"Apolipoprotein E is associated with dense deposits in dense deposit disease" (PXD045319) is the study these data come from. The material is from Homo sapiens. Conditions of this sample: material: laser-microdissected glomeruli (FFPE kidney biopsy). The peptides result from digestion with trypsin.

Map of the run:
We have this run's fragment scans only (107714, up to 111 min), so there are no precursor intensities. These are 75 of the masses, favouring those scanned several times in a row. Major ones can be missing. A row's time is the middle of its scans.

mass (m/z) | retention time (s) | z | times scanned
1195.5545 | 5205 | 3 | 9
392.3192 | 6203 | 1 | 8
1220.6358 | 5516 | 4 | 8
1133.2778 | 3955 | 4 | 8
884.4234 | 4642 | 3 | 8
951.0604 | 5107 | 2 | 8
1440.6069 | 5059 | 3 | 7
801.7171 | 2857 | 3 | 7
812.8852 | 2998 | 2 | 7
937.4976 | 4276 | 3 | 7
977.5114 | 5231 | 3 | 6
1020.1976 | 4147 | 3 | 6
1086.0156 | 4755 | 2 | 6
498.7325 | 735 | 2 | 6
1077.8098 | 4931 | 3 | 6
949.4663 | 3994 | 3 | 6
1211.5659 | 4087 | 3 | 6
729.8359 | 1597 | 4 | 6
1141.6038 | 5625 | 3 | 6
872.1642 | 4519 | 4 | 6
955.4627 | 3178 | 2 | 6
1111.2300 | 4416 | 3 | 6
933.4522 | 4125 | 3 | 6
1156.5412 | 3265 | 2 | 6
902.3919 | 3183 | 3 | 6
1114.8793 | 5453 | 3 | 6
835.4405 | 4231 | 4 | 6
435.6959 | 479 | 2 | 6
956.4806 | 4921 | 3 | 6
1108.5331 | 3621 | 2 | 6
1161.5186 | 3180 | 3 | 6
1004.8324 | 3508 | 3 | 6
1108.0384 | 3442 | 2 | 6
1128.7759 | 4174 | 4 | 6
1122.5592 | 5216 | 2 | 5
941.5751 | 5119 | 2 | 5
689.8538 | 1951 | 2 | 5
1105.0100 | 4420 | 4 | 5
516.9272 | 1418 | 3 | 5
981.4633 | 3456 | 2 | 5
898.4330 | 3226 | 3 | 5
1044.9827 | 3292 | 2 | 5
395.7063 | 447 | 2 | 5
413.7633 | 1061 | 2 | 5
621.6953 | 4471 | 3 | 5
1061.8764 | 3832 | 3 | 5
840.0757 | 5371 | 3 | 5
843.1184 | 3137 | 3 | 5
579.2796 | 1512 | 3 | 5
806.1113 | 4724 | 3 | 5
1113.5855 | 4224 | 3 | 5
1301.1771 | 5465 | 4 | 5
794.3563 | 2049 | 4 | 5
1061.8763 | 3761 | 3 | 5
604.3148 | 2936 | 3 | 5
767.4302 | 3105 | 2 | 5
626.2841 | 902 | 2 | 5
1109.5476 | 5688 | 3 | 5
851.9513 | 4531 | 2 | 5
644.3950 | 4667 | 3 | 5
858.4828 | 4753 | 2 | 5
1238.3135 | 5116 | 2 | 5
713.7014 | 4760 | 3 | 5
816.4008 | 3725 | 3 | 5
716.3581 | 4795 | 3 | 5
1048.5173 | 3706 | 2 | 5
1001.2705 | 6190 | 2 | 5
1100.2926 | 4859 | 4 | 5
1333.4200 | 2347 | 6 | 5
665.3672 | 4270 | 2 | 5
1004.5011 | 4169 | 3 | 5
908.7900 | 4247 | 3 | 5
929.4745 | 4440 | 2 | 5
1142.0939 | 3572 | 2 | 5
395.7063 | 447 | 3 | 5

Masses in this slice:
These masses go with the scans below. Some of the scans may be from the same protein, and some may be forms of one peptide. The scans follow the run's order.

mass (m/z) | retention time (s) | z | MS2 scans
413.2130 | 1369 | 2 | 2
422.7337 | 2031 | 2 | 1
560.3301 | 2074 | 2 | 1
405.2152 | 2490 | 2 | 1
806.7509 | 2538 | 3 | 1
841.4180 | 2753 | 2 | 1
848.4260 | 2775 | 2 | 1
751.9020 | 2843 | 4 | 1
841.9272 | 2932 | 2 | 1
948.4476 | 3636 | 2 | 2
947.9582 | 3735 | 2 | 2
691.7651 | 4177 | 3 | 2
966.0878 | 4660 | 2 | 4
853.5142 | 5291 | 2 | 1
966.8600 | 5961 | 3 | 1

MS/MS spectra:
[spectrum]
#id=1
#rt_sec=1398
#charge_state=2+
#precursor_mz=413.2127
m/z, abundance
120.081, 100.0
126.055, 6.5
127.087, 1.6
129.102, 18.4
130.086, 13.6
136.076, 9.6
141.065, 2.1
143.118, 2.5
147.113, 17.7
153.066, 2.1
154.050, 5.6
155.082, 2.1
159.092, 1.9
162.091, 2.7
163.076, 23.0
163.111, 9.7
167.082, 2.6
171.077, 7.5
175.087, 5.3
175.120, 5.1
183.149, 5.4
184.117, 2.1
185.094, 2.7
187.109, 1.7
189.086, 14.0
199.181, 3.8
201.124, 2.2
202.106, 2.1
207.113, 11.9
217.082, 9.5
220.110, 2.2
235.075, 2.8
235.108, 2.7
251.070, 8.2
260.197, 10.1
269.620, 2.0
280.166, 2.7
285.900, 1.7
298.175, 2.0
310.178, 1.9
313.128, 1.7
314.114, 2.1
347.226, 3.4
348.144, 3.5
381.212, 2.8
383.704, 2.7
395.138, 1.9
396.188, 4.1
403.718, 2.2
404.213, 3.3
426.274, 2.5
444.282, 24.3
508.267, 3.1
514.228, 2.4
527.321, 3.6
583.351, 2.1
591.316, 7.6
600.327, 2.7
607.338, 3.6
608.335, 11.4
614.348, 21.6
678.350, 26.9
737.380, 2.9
First choice: FSM(ox)PSLK, 99%
Protein: Neuroblast differentiation-associated protein AHNAK (AHNAK, Q09666)
Matched peaks: 120.081 imm F | 129.102 y1-H2O | 130.086 y1-NH3 | 147.113 y1 | 167.082 int. PS-H2O | 185.094 int. PS | 201.124 int. SL | 207.113 a2 | 235.075 int. SM(ox) | 235.108 b2 | 260.197 y2 | 280.166 int. PSL-H2O | 298.175 int. PSL | 347.226 y3 | 381.212 p-CH4SO++ | 426.274 y4-H2O | 444.282 y4 | 527.321 y5-CH4SO | 591.316 y5 | 614.348 y6-CH4SO | 678.350 y6

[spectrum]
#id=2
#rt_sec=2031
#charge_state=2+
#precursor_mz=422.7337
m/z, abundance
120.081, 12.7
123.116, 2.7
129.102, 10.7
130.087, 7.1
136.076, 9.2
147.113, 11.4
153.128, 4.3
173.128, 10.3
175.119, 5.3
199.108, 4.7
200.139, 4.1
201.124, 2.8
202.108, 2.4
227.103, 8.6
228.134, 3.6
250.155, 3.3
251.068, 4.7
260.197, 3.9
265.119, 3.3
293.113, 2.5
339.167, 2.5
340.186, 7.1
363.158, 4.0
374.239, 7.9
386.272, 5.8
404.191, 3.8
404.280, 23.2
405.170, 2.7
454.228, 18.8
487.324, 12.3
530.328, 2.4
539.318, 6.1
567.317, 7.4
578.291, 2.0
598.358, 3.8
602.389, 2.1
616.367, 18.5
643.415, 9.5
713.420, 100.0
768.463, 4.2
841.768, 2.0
First choice: MPEINIK, 99%
Protein: Neuroblast differentiation-associated protein AHNAK (AHNAK, Q09666)
Matched peaks: 129.102 y1-H2O | 130.087 y1-NH3 | 147.113 y1 | 199.108 int. PE-CO | 200.139 int. IN-CO | 227.103 int. PE | 228.134 int. IN | 260.197 y2 | 340.186 int. PEI | 374.239 y3 | 454.228 int. PEIN | 487.324 y4 | 567.317 int. PEINI | 598.358 y5-H2O | 616.367 y5 | 713.420 y6

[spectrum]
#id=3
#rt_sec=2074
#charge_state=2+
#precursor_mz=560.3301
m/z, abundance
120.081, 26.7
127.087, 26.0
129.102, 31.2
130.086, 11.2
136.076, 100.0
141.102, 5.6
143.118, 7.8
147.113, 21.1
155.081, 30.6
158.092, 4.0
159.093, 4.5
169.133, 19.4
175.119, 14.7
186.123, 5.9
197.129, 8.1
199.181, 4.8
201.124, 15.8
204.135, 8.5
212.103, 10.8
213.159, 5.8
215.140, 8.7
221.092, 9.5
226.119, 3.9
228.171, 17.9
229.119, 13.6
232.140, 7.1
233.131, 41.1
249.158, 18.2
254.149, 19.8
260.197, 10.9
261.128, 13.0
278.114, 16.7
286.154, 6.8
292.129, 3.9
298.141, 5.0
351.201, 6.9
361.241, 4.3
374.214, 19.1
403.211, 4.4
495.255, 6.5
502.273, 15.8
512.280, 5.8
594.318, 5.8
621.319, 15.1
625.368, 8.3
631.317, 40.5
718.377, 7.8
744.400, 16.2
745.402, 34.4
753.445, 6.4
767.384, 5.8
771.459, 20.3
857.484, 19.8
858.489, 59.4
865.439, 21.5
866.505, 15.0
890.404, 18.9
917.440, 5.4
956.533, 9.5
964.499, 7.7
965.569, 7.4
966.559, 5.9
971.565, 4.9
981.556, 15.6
First choice: GPVLQLHDLK, 99%
Protein: Cell surface glycoprotein MUC18 (MCAM, P43121)
Matched peaks: 127.087 a2 | 129.102 y1-H2O | 130.086 y1-NH3 | 147.113 y1 | 155.081 b2 | 254.149 b3 | 260.197 y2 | 495.255 y4-NH3 | 512.280 y4 | 625.368 y5 | 866.505 y7 | 956.533 b9-NH3 | 965.569 y8
Further peaks fit a co-eluting peptide: M(ox)ILLEVNNR, 2+, precursor 559.31. Ions: 175.119 y1 | 261.128 b2 | 502.273 y4 | 631.317 y5 | 744.400 y6 | 857.484 y7

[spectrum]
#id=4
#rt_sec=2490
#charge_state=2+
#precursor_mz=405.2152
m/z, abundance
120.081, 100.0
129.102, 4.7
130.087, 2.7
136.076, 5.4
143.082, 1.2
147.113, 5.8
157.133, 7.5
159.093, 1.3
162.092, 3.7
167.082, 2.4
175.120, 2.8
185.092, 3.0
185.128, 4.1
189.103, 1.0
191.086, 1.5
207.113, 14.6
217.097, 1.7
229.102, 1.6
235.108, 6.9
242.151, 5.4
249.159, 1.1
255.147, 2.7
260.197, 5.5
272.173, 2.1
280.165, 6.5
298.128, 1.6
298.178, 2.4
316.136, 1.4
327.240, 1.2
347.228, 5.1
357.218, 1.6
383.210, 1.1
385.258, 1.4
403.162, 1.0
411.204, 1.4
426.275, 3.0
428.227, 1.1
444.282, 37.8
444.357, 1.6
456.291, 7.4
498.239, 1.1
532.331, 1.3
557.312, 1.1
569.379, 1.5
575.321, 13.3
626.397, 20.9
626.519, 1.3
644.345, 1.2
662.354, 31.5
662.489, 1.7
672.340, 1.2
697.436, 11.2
Against scan 1, the neutral mass is about 16.00 Da lighter. The peaks in common include scan 1's b2, y1, y2, y3 and y4. Shifted by that mass: that scan's y5 to 575.321, y6 to 662.354.
First choice: FSMPSLK, 99%
Protein: Neuroblast differentiation-associated protein AHNAK (AHNAK, Q09666)
Matched peaks: 120.081 imm F | 129.102 y1-H2O | 130.087 y1-NH3 | 147.113 y1 | 167.082 int. PS-H2O | 185.092 int. PS | 207.113 a2 | 217.097 b2-H2O | 229.102 int. MP | 235.108 b2 | 260.197 y2 | 280.165 int. PSL-H2O | 298.178 int. PSL | 347.228 y3 | 403.162 int. SMPS | 426.275 y4-H2O | 444.282 y4 | 557.312 y5-H2O | 575.321 y5 | 644.345 y6-H2O | 662.354 y6
Further peaks fit a co-eluting peptide: LAGLALPR, 2+, precursor 405.76. Ions: 175.120 y1 | 185.128 b2 | 242.151 b3 | 272.173 y2 | 385.258 y3 | 456.291 y4 | 569.379 y5 | 626.397 y6 | 697.436 y7

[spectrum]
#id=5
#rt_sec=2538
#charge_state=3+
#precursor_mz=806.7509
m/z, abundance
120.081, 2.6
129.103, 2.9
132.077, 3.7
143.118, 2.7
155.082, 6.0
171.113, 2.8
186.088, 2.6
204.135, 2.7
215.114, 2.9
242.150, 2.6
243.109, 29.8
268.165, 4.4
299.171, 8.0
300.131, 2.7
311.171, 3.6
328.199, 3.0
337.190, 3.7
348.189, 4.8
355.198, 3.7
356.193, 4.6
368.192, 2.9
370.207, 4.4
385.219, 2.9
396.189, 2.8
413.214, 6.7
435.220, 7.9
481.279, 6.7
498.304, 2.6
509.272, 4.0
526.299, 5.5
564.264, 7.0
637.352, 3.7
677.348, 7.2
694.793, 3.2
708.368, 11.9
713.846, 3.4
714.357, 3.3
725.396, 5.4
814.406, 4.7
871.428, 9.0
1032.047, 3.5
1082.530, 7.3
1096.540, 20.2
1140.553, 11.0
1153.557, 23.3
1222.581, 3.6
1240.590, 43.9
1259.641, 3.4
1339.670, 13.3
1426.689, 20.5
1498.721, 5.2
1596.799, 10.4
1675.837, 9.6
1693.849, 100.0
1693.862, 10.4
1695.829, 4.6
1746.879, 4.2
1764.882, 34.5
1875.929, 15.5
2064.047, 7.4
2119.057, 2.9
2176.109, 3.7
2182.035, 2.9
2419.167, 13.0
First choice: GGQIGLQAPGLSVSGPQGHLESGSGK, 99%
Protein: Neuroblast differentiation-associated protein AHNAK (AHNAK, Q09666)
Matched peaks: 129.103 y1-H2O | 143.118 int. IG-CO | 155.082 int. PG | 171.113 int. IG | 186.088 int. GQ | 204.135 y2 | 215.114 a3 | 242.150 int. QI | 243.109 b3 | 268.165 int. PGL | 299.171 int. GQI | 328.199 a4 | 348.189 y4 | 355.198 int. PGLS | 356.193 b4 | 370.207 int. GLQA | 385.219 a5 | 396.189 b5-NH3 | 413.214 b5 | 435.220 y5 | 498.304 a6 | 509.272 b6-NH3 | 526.299 b6 | 564.264 y6 | 677.348 y7 | 708.368 b8-NH3 | 713.846 y15++ | 725.396 b8 | 814.406 y8 | 871.428 y9 | 1096.540 y11 | 1153.557 y12 | 1222.581 y13-H2O | 1240.590 y13 | 1339.670 y14 | 1426.689 y15 | 1596.799 y17 | 1675.837 y18-H2O | 1693.849 y18 | 1746.879 y19-H2O | 1764.882 y19 | 1875.929 y20-NH3 | 2176.109 y23

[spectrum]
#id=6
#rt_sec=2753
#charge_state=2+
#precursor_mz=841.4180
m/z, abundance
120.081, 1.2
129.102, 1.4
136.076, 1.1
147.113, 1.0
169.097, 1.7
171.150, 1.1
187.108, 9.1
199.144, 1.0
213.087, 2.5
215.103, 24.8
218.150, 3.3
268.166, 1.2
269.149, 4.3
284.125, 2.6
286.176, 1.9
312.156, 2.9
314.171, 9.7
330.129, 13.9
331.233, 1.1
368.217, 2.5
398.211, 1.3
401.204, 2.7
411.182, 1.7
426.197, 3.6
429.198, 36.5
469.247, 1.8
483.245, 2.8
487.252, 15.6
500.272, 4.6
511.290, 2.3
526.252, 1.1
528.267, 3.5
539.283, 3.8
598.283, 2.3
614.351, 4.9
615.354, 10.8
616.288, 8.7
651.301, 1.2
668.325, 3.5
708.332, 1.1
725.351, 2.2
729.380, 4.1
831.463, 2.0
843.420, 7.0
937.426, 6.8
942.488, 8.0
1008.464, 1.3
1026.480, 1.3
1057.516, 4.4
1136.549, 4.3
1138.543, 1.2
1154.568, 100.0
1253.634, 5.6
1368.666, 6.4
First choice: VDVDVPDVNIEGPDAK, 99%
Protein: Neuroblast differentiation-associated protein AHNAK (AHNAK, Q09666)
Matched peaks: 129.102 y1-H2O | 147.113 y1 | 187.108 a2 | 213.087 int. PD | 215.103 b2 | 218.150 y2 | 284.125 int. EGP | 286.176 a3 | 312.156 int. DVP | 314.171 b3 | 330.129 int. DVD | 401.204 a4 | 426.197 int. PDVN | 429.198 b4 | 487.252 y5 | 500.272 a5 | 528.267 b5 | 539.283 int. PDVNI | 598.283 y6-H2O | 616.288 y6 | 668.325 int. PDVNIE | 729.380 y7 | 843.420 y8 | 942.488 y9 | 1057.516 y10 | 1136.549 y11-H2O | 1154.568 y11 | 1253.634 y12 | 1368.666 y13

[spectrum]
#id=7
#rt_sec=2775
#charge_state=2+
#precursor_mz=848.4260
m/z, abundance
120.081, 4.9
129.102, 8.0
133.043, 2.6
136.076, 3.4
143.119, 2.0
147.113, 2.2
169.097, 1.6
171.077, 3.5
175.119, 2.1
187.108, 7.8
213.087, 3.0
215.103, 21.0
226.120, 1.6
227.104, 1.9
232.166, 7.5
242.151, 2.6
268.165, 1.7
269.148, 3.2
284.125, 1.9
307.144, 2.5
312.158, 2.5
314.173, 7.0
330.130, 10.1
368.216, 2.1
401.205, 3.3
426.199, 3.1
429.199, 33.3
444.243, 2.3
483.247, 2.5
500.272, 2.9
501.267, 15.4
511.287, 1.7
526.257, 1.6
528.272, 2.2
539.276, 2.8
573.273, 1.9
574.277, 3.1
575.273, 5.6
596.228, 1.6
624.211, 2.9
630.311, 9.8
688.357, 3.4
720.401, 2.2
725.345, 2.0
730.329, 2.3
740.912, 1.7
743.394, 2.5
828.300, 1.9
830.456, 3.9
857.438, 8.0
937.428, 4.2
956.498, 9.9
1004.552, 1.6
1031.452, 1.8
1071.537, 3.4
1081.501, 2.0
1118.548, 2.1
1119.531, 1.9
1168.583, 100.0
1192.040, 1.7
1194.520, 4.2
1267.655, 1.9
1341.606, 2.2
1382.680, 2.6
First choice: none found

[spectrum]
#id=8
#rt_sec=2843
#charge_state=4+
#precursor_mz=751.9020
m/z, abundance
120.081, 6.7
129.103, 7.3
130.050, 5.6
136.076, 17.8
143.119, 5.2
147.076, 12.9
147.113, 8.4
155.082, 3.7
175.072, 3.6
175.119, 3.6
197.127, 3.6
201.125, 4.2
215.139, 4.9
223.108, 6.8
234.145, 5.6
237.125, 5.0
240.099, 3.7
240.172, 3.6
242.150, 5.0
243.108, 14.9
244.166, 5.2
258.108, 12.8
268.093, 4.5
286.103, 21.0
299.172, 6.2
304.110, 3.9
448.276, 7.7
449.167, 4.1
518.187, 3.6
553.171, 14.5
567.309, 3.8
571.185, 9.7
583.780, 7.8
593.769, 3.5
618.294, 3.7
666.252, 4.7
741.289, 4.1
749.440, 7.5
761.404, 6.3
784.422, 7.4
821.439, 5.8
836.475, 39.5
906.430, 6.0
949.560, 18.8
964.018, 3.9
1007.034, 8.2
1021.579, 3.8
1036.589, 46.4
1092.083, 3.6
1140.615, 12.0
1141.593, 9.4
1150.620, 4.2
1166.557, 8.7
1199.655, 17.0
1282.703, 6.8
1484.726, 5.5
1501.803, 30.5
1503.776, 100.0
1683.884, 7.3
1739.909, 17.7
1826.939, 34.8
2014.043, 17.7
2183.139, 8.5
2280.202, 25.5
First choice: GGQIGLQAPGLSVSGPQGHLESGSGK(me)VTFPK, 35%
Protein: Neuroblast differentiation-associated protein AHNAK (AHNAK, Q09666), if the peptide is right
Matched peaks: 120.081 imm F | 129.103 y1-H2O | 147.113 y1 | 243.108 b3 | 244.166 y2 | 299.172 int. GQI | 784.422 y24+++ | 1007.034 y20++ | 1021.579 y10 | 1092.083 y22++ | 1140.615 y23++ | 1150.620 y11 | 1739.909 y17 | 1826.939 y18 | 2183.139 y22 | 2280.202 y23

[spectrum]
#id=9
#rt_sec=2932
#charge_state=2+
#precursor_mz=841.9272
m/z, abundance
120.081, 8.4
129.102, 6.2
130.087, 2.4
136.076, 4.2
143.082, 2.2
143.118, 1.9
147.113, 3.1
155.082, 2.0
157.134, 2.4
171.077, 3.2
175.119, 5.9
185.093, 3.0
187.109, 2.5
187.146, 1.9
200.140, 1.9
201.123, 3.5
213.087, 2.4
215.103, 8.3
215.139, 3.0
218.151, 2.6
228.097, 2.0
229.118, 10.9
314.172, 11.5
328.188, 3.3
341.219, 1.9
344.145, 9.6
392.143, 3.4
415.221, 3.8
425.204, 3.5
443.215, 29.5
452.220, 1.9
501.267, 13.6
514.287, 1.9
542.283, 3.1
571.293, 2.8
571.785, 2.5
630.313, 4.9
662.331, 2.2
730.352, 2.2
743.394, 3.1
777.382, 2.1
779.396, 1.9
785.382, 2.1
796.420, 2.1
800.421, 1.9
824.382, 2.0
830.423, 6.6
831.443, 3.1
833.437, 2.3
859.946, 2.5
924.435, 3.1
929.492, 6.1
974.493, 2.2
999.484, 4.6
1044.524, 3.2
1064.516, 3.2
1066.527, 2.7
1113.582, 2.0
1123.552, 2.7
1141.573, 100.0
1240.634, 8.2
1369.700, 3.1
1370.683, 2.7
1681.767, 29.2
First choice: VDVEVPDVSLEGPE(me)GK, 25%; VDVEVPDVSLEGPEGK(me), 5%
The site of the modification is ambiguous.
Protein: Neuroblast differentiation-associated protein AHNAK (AHNAK, Q09666), if the peptide is right
Matched peaks for the first candidate: 129.102 y1-H2O | 130.087 y1-NH3 | 147.113 y1 | 155.082 int. GP | 185.093 int. PD-CO | 187.109 a2 | 201.123 int. SL | 213.087 int. PD | 215.103 b2 | 229.118 int. VE | 314.172 b3 | 328.188 int. VEV | 344.145 int. DVE | 415.221 a4 | 425.204 b4-H2O | 443.215 b4 | 501.267 y5 | 514.287 a5 | 542.283 b5 | 571.293 y11++ | 630.313 y6 | 743.394 y7 | 830.423 y8 | 929.492 y9 | 1044.524 y10 | 1123.552 y11-H2O | 1141.573 y11 | 1240.634 y12 | 1369.700 y13

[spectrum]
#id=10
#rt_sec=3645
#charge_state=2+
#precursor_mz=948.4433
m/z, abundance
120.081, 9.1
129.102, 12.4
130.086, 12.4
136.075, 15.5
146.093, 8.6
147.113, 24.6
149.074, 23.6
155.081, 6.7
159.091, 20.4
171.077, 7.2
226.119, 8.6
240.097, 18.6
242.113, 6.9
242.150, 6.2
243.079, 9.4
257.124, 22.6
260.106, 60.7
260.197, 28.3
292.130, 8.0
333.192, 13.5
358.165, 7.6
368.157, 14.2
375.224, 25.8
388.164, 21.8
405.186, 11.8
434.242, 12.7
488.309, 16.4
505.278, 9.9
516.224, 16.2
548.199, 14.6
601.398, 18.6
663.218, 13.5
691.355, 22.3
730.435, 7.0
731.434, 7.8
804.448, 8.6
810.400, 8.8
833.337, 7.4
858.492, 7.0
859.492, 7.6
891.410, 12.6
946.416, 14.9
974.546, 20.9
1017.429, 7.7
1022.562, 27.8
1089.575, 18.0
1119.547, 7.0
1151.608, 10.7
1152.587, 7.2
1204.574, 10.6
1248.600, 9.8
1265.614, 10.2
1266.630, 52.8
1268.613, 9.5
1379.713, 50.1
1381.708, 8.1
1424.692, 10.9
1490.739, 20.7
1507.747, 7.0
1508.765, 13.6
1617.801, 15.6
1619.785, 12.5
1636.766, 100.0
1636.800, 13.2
First choice: GPAFNMASPESDFGIN(deam)LK, 60%
Protein: Neuroblast differentiation-associated protein AHNAK (AHNAK, Q09666), if the peptide is right
Matched peaks: 120.081 imm F | 129.102 y1-H2O | 130.086 y1-NH3 | 147.113 y1 | 155.081 b2 | 226.119 b3 | 260.197 y2 | 375.224 y3 | 488.309 y4

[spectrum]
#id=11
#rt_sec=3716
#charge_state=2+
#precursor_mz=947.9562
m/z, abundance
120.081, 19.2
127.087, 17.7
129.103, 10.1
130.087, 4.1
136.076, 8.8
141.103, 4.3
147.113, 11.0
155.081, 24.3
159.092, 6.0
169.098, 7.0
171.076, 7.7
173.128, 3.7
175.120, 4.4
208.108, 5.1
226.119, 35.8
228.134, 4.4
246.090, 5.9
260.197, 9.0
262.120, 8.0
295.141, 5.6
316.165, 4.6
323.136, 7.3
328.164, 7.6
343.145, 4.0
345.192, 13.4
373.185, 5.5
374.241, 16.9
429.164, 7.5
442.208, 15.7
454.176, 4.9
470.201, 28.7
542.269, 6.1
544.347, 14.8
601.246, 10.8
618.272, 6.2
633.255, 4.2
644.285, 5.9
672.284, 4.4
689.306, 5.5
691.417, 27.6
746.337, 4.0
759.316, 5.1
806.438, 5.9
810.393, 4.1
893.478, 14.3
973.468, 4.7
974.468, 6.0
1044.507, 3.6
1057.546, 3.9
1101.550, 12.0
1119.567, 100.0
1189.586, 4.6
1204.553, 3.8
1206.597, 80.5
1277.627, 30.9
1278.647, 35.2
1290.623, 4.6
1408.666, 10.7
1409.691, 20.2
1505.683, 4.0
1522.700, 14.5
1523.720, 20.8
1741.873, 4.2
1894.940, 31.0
First choice: GPAFNMASPESDFGINLK, 99%
Protein: Neuroblast differentiation-associated protein AHNAK (AHNAK, Q09666)
Matched peaks: 120.081 imm F | 127.087 a2 | 129.103 y1-H2O | 130.087 y1-NH3 | 141.103 int. PA-CO | 147.113 y1 | 155.081 b2 | 169.098 int. PA | 208.108 b3-H2O | 226.119 b3 | 228.134 int. IN | 246.090 int. NM | 260.197 y2 | 262.120 int. FN | 316.165 int. PAF | 345.192 a4 | 373.185 b4 | 374.241 y3 | 429.164 int. PESD | 470.201 b5-NH3 | 544.347 y5 | 601.246 b6-NH3 | 618.272 b6 | 633.255 int. PESDFG | 672.284 b7-NH3 | 689.306 b7 | 691.417 y6 | 759.316 b8-NH3 | 806.438 y7 | 893.478 y8 | 1101.550 y10-H2O | 1119.567 y10 | 1189.586 y11-NH3 | 1206.597 y11 | 1277.627 y12 | 1408.666 y13 | 1505.683 y14-NH3 | 1522.700 y14

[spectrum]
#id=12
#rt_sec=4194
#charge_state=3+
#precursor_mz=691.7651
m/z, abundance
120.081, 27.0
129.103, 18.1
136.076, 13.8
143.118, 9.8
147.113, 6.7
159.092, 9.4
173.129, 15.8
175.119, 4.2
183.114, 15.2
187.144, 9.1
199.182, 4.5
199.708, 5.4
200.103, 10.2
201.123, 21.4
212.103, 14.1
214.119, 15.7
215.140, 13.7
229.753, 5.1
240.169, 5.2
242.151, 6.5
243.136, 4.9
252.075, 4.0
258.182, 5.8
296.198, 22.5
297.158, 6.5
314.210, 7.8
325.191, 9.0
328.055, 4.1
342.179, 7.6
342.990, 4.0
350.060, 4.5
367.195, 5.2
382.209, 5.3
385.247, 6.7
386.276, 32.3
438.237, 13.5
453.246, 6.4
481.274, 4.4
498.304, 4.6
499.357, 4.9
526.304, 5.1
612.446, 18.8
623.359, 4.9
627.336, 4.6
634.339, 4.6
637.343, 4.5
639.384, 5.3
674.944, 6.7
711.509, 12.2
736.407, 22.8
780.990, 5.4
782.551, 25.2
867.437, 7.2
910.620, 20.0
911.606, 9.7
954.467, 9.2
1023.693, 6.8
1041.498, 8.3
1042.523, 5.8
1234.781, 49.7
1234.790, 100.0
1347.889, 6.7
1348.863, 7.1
First choice: VTIAQGGVLPNIQAVLLPK(me)K, 85%
Protein: Histone H2AX (H2AX, P16104) (or a close relative)
Matched peaks: 129.103 y1-H2O | 147.113 y1 | 173.129 a2 | 183.114 b2-H2O | 187.144 int. TI-CO | 200.103 int. AQ | 201.123 b2 | 212.103 int. PN | 214.119 int. GGV | 215.140 int. TI | 240.169 int. PK(me) | 242.151 int. IQ | 296.198 b3-H2O | 314.210 b3 | 342.179 int. QGGV | 385.247 b4 | 386.276 y3 | 453.246 int. PNIQ | 499.357 y4 | 612.446 y5 | 627.336 b7 | 711.509 y6 | 780.990 y15++ | 782.551 y7 | 910.620 y8 | 1023.693 y9 | 1234.790 y11 | 1347.889 y12

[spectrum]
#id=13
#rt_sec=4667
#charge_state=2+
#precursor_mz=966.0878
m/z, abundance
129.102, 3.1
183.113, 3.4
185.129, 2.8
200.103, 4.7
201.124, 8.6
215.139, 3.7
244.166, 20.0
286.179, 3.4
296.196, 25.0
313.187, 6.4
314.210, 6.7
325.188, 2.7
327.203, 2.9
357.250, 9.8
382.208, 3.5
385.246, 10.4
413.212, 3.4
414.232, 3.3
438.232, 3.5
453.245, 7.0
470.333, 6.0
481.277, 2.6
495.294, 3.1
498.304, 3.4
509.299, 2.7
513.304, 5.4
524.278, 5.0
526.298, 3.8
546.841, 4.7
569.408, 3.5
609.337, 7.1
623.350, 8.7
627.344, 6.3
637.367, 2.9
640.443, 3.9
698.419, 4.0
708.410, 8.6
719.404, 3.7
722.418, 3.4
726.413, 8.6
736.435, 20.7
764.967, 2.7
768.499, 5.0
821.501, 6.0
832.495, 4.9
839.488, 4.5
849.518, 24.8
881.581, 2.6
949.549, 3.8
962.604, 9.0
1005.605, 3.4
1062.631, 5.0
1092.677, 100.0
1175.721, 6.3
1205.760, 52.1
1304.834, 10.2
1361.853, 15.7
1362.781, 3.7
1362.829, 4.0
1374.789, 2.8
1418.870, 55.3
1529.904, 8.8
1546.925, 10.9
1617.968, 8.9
Relative to scan 12, this peptide measures about 142.11 Da lighter. Shared peaks include that scan's b2, b3, b4 and b7. Shifted by that mass: scan 12's y3 to 244.166 (y2 here), y4 to 357.250 (y3 here), y5 to 470.333 (y4 here), y6 to 569.408 (y5 here), y7 to 640.443 (y6 here).
First choice: VTIAQGGVLPNIQAVLLPK, 99%
Protein: Histone H2AX (H2AX, P16104) (or a close relative)
Matched peaks: 129.102 y1-H2O | 183.113 b2-H2O | 185.129 int. IA | 200.103 int. AQ | 201.124 b2 | 215.139 int. TI | 244.166 y2 | 296.196 b3-H2O | 313.187 int. IAQ | 314.210 b3 | 325.188 int. LPN | 327.203 int. GGVL | 357.250 y3 | 385.246 b4 | 414.232 int. TIAQ | 453.245 int. PNIQ | 470.333 y4 | 495.294 b5-H2O | 513.304 b5 | 546.841 y10++ | 569.408 y5 | 609.337 b7-H2O | 623.350 int. PNIQAV | 627.344 b7 | 640.443 y6 | 698.419 a8 | 708.410 b8-H2O | 726.413 b8 | 768.499 y7 | 839.488 b9 | 881.581 y8 | 1092.677 y10 | 1205.760 y11 | 1304.834 y12 | 1361.853 y13 | 1362.781 b14 | 1418.870 y14 | 1529.904 y15-NH3 | 1546.925 y15 | 1617.968 y16

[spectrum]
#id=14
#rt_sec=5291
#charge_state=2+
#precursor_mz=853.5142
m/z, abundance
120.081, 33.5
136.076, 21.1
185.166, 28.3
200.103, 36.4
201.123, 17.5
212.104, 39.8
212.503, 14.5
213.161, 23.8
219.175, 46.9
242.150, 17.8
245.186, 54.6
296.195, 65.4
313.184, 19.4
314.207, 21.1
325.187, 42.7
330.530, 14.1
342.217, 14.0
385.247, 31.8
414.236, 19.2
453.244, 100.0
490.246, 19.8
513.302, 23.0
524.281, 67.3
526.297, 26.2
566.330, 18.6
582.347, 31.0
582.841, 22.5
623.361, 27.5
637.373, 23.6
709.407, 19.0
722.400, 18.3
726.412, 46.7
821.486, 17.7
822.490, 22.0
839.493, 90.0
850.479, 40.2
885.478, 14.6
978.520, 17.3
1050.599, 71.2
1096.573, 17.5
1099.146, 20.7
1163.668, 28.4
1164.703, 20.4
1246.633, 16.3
Against scan 13, this peptide measures about 225.15 Da lighter. Shared peaks include that scan's b2, b3, b4, b5, b8 and b9. Shifted by that mass: that scan's y4 to 245.186 (y2 here).
First choice: VTIAQGGVLPNIQAVLL, 99%
Protein: Histone H2AX (H2AX, P16104) (or a close relative)
Matched peaks: 201.123 b2 | 245.186 y2 | 296.195 b3-H2O | 313.184 int. IAQ | 314.207 b3 | 325.187 int. LPN | 385.247 b4 | 414.236 int. TIAQ | 453.244 int. PNIQ | 513.302 b5 | 524.281 int. PNIQA | 726.412 b8 | 821.486 b9-H2O | 839.493 b9 | 1050.599 b11 | 1163.668 b12

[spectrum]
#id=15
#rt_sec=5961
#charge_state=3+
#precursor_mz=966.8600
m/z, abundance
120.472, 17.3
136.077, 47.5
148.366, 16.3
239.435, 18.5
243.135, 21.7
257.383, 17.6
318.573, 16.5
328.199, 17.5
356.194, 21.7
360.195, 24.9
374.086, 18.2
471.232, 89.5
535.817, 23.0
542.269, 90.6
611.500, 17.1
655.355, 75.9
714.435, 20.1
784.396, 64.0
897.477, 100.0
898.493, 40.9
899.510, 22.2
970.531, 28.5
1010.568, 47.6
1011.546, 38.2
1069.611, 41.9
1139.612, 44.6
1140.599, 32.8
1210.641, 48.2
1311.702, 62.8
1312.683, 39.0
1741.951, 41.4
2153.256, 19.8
First choice: VGAGAPVYLAAVLEYLTAEILELAGN(-nh3)AAR, 35%
Protein: Histone H2AX (H2AX, P16104) (or a close relative), if the peptide is right
Matched peaks: 136.077 imm Y | 243.135 int. LE | 328.199 a5 | 356.194 b5 | 360.195 int. PVY | 471.232 y5 | 542.269 y6 | 655.355 y7 | 784.396 y8 | 897.477 y9 | 899.510 b10 | 970.531 b11 | 1010.568 y10 | 1069.611 b12 | 1139.612 y11 | 1210.641 y12 | 1311.702 y13 | 1741.951 b18-H2O

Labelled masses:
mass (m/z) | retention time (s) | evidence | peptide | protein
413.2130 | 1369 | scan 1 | FSM(ox)PSLK | AHNAK
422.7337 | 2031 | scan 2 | MPEINIK | AHNAK
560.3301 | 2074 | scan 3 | GPVLQLHDLK | MCAM
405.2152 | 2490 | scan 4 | FSMPSLK | AHNAK
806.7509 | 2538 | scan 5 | GGQIGLQAPGLSVSGPQGHLESGSGK | AHNAK
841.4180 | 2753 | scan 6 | VDVDVPDVNIEGPDAK | AHNAK
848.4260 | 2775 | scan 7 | unassigned | -
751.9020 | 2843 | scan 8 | GGQIGLQAPGLSVSGPQGHLESGSGK(me)VTFPK (only a guess) | AHNAK, if the peptide is right
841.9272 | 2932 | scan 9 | VDVEVPDVSLEGPE(me)GK (only a guess) | AHNAK, if the peptide is right
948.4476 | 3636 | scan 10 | GPAFNMASPESDFGIN(deam)LK (uncertain) | AHNAK, if the peptide is right
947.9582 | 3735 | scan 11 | GPAFNMASPESDFGINLK | AHNAK
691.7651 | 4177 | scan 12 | VTIAQGGVLPNIQAVLLPK(me)K | H2AX (or a close relative)
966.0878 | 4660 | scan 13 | VTIAQGGVLPNIQAVLLPK | H2AX (or a close relative)
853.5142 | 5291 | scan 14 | VTIAQGGVLPNIQAVLL | H2AX (or a close relative)
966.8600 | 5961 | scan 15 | VGAGAPVYLAAVLEYLTAEILELAGN(-nh3)AAR (only a guess) | H2AX (or a close relative), if the peptide is right

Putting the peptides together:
- Scans 1, 2, 4, 5, 6 and 11: 5 peptides of Neuroblast differentiation-associated protein AHNAK (AHNAK, Q09666). These scans cover residues 1006-1012, 3186-3201, 4839-4845, 5545-5562 and 5630-5655 of its 5890 residues. Scans 8, 9 and 10 may belong here too.
- Scans 12, 13 and 14: 3 peptides of Histone H2AX (H2AX, P16104). These scans cover residues 101-120 of its 143 residues. Each could also come from a close relative. Scan 15 may belong here too.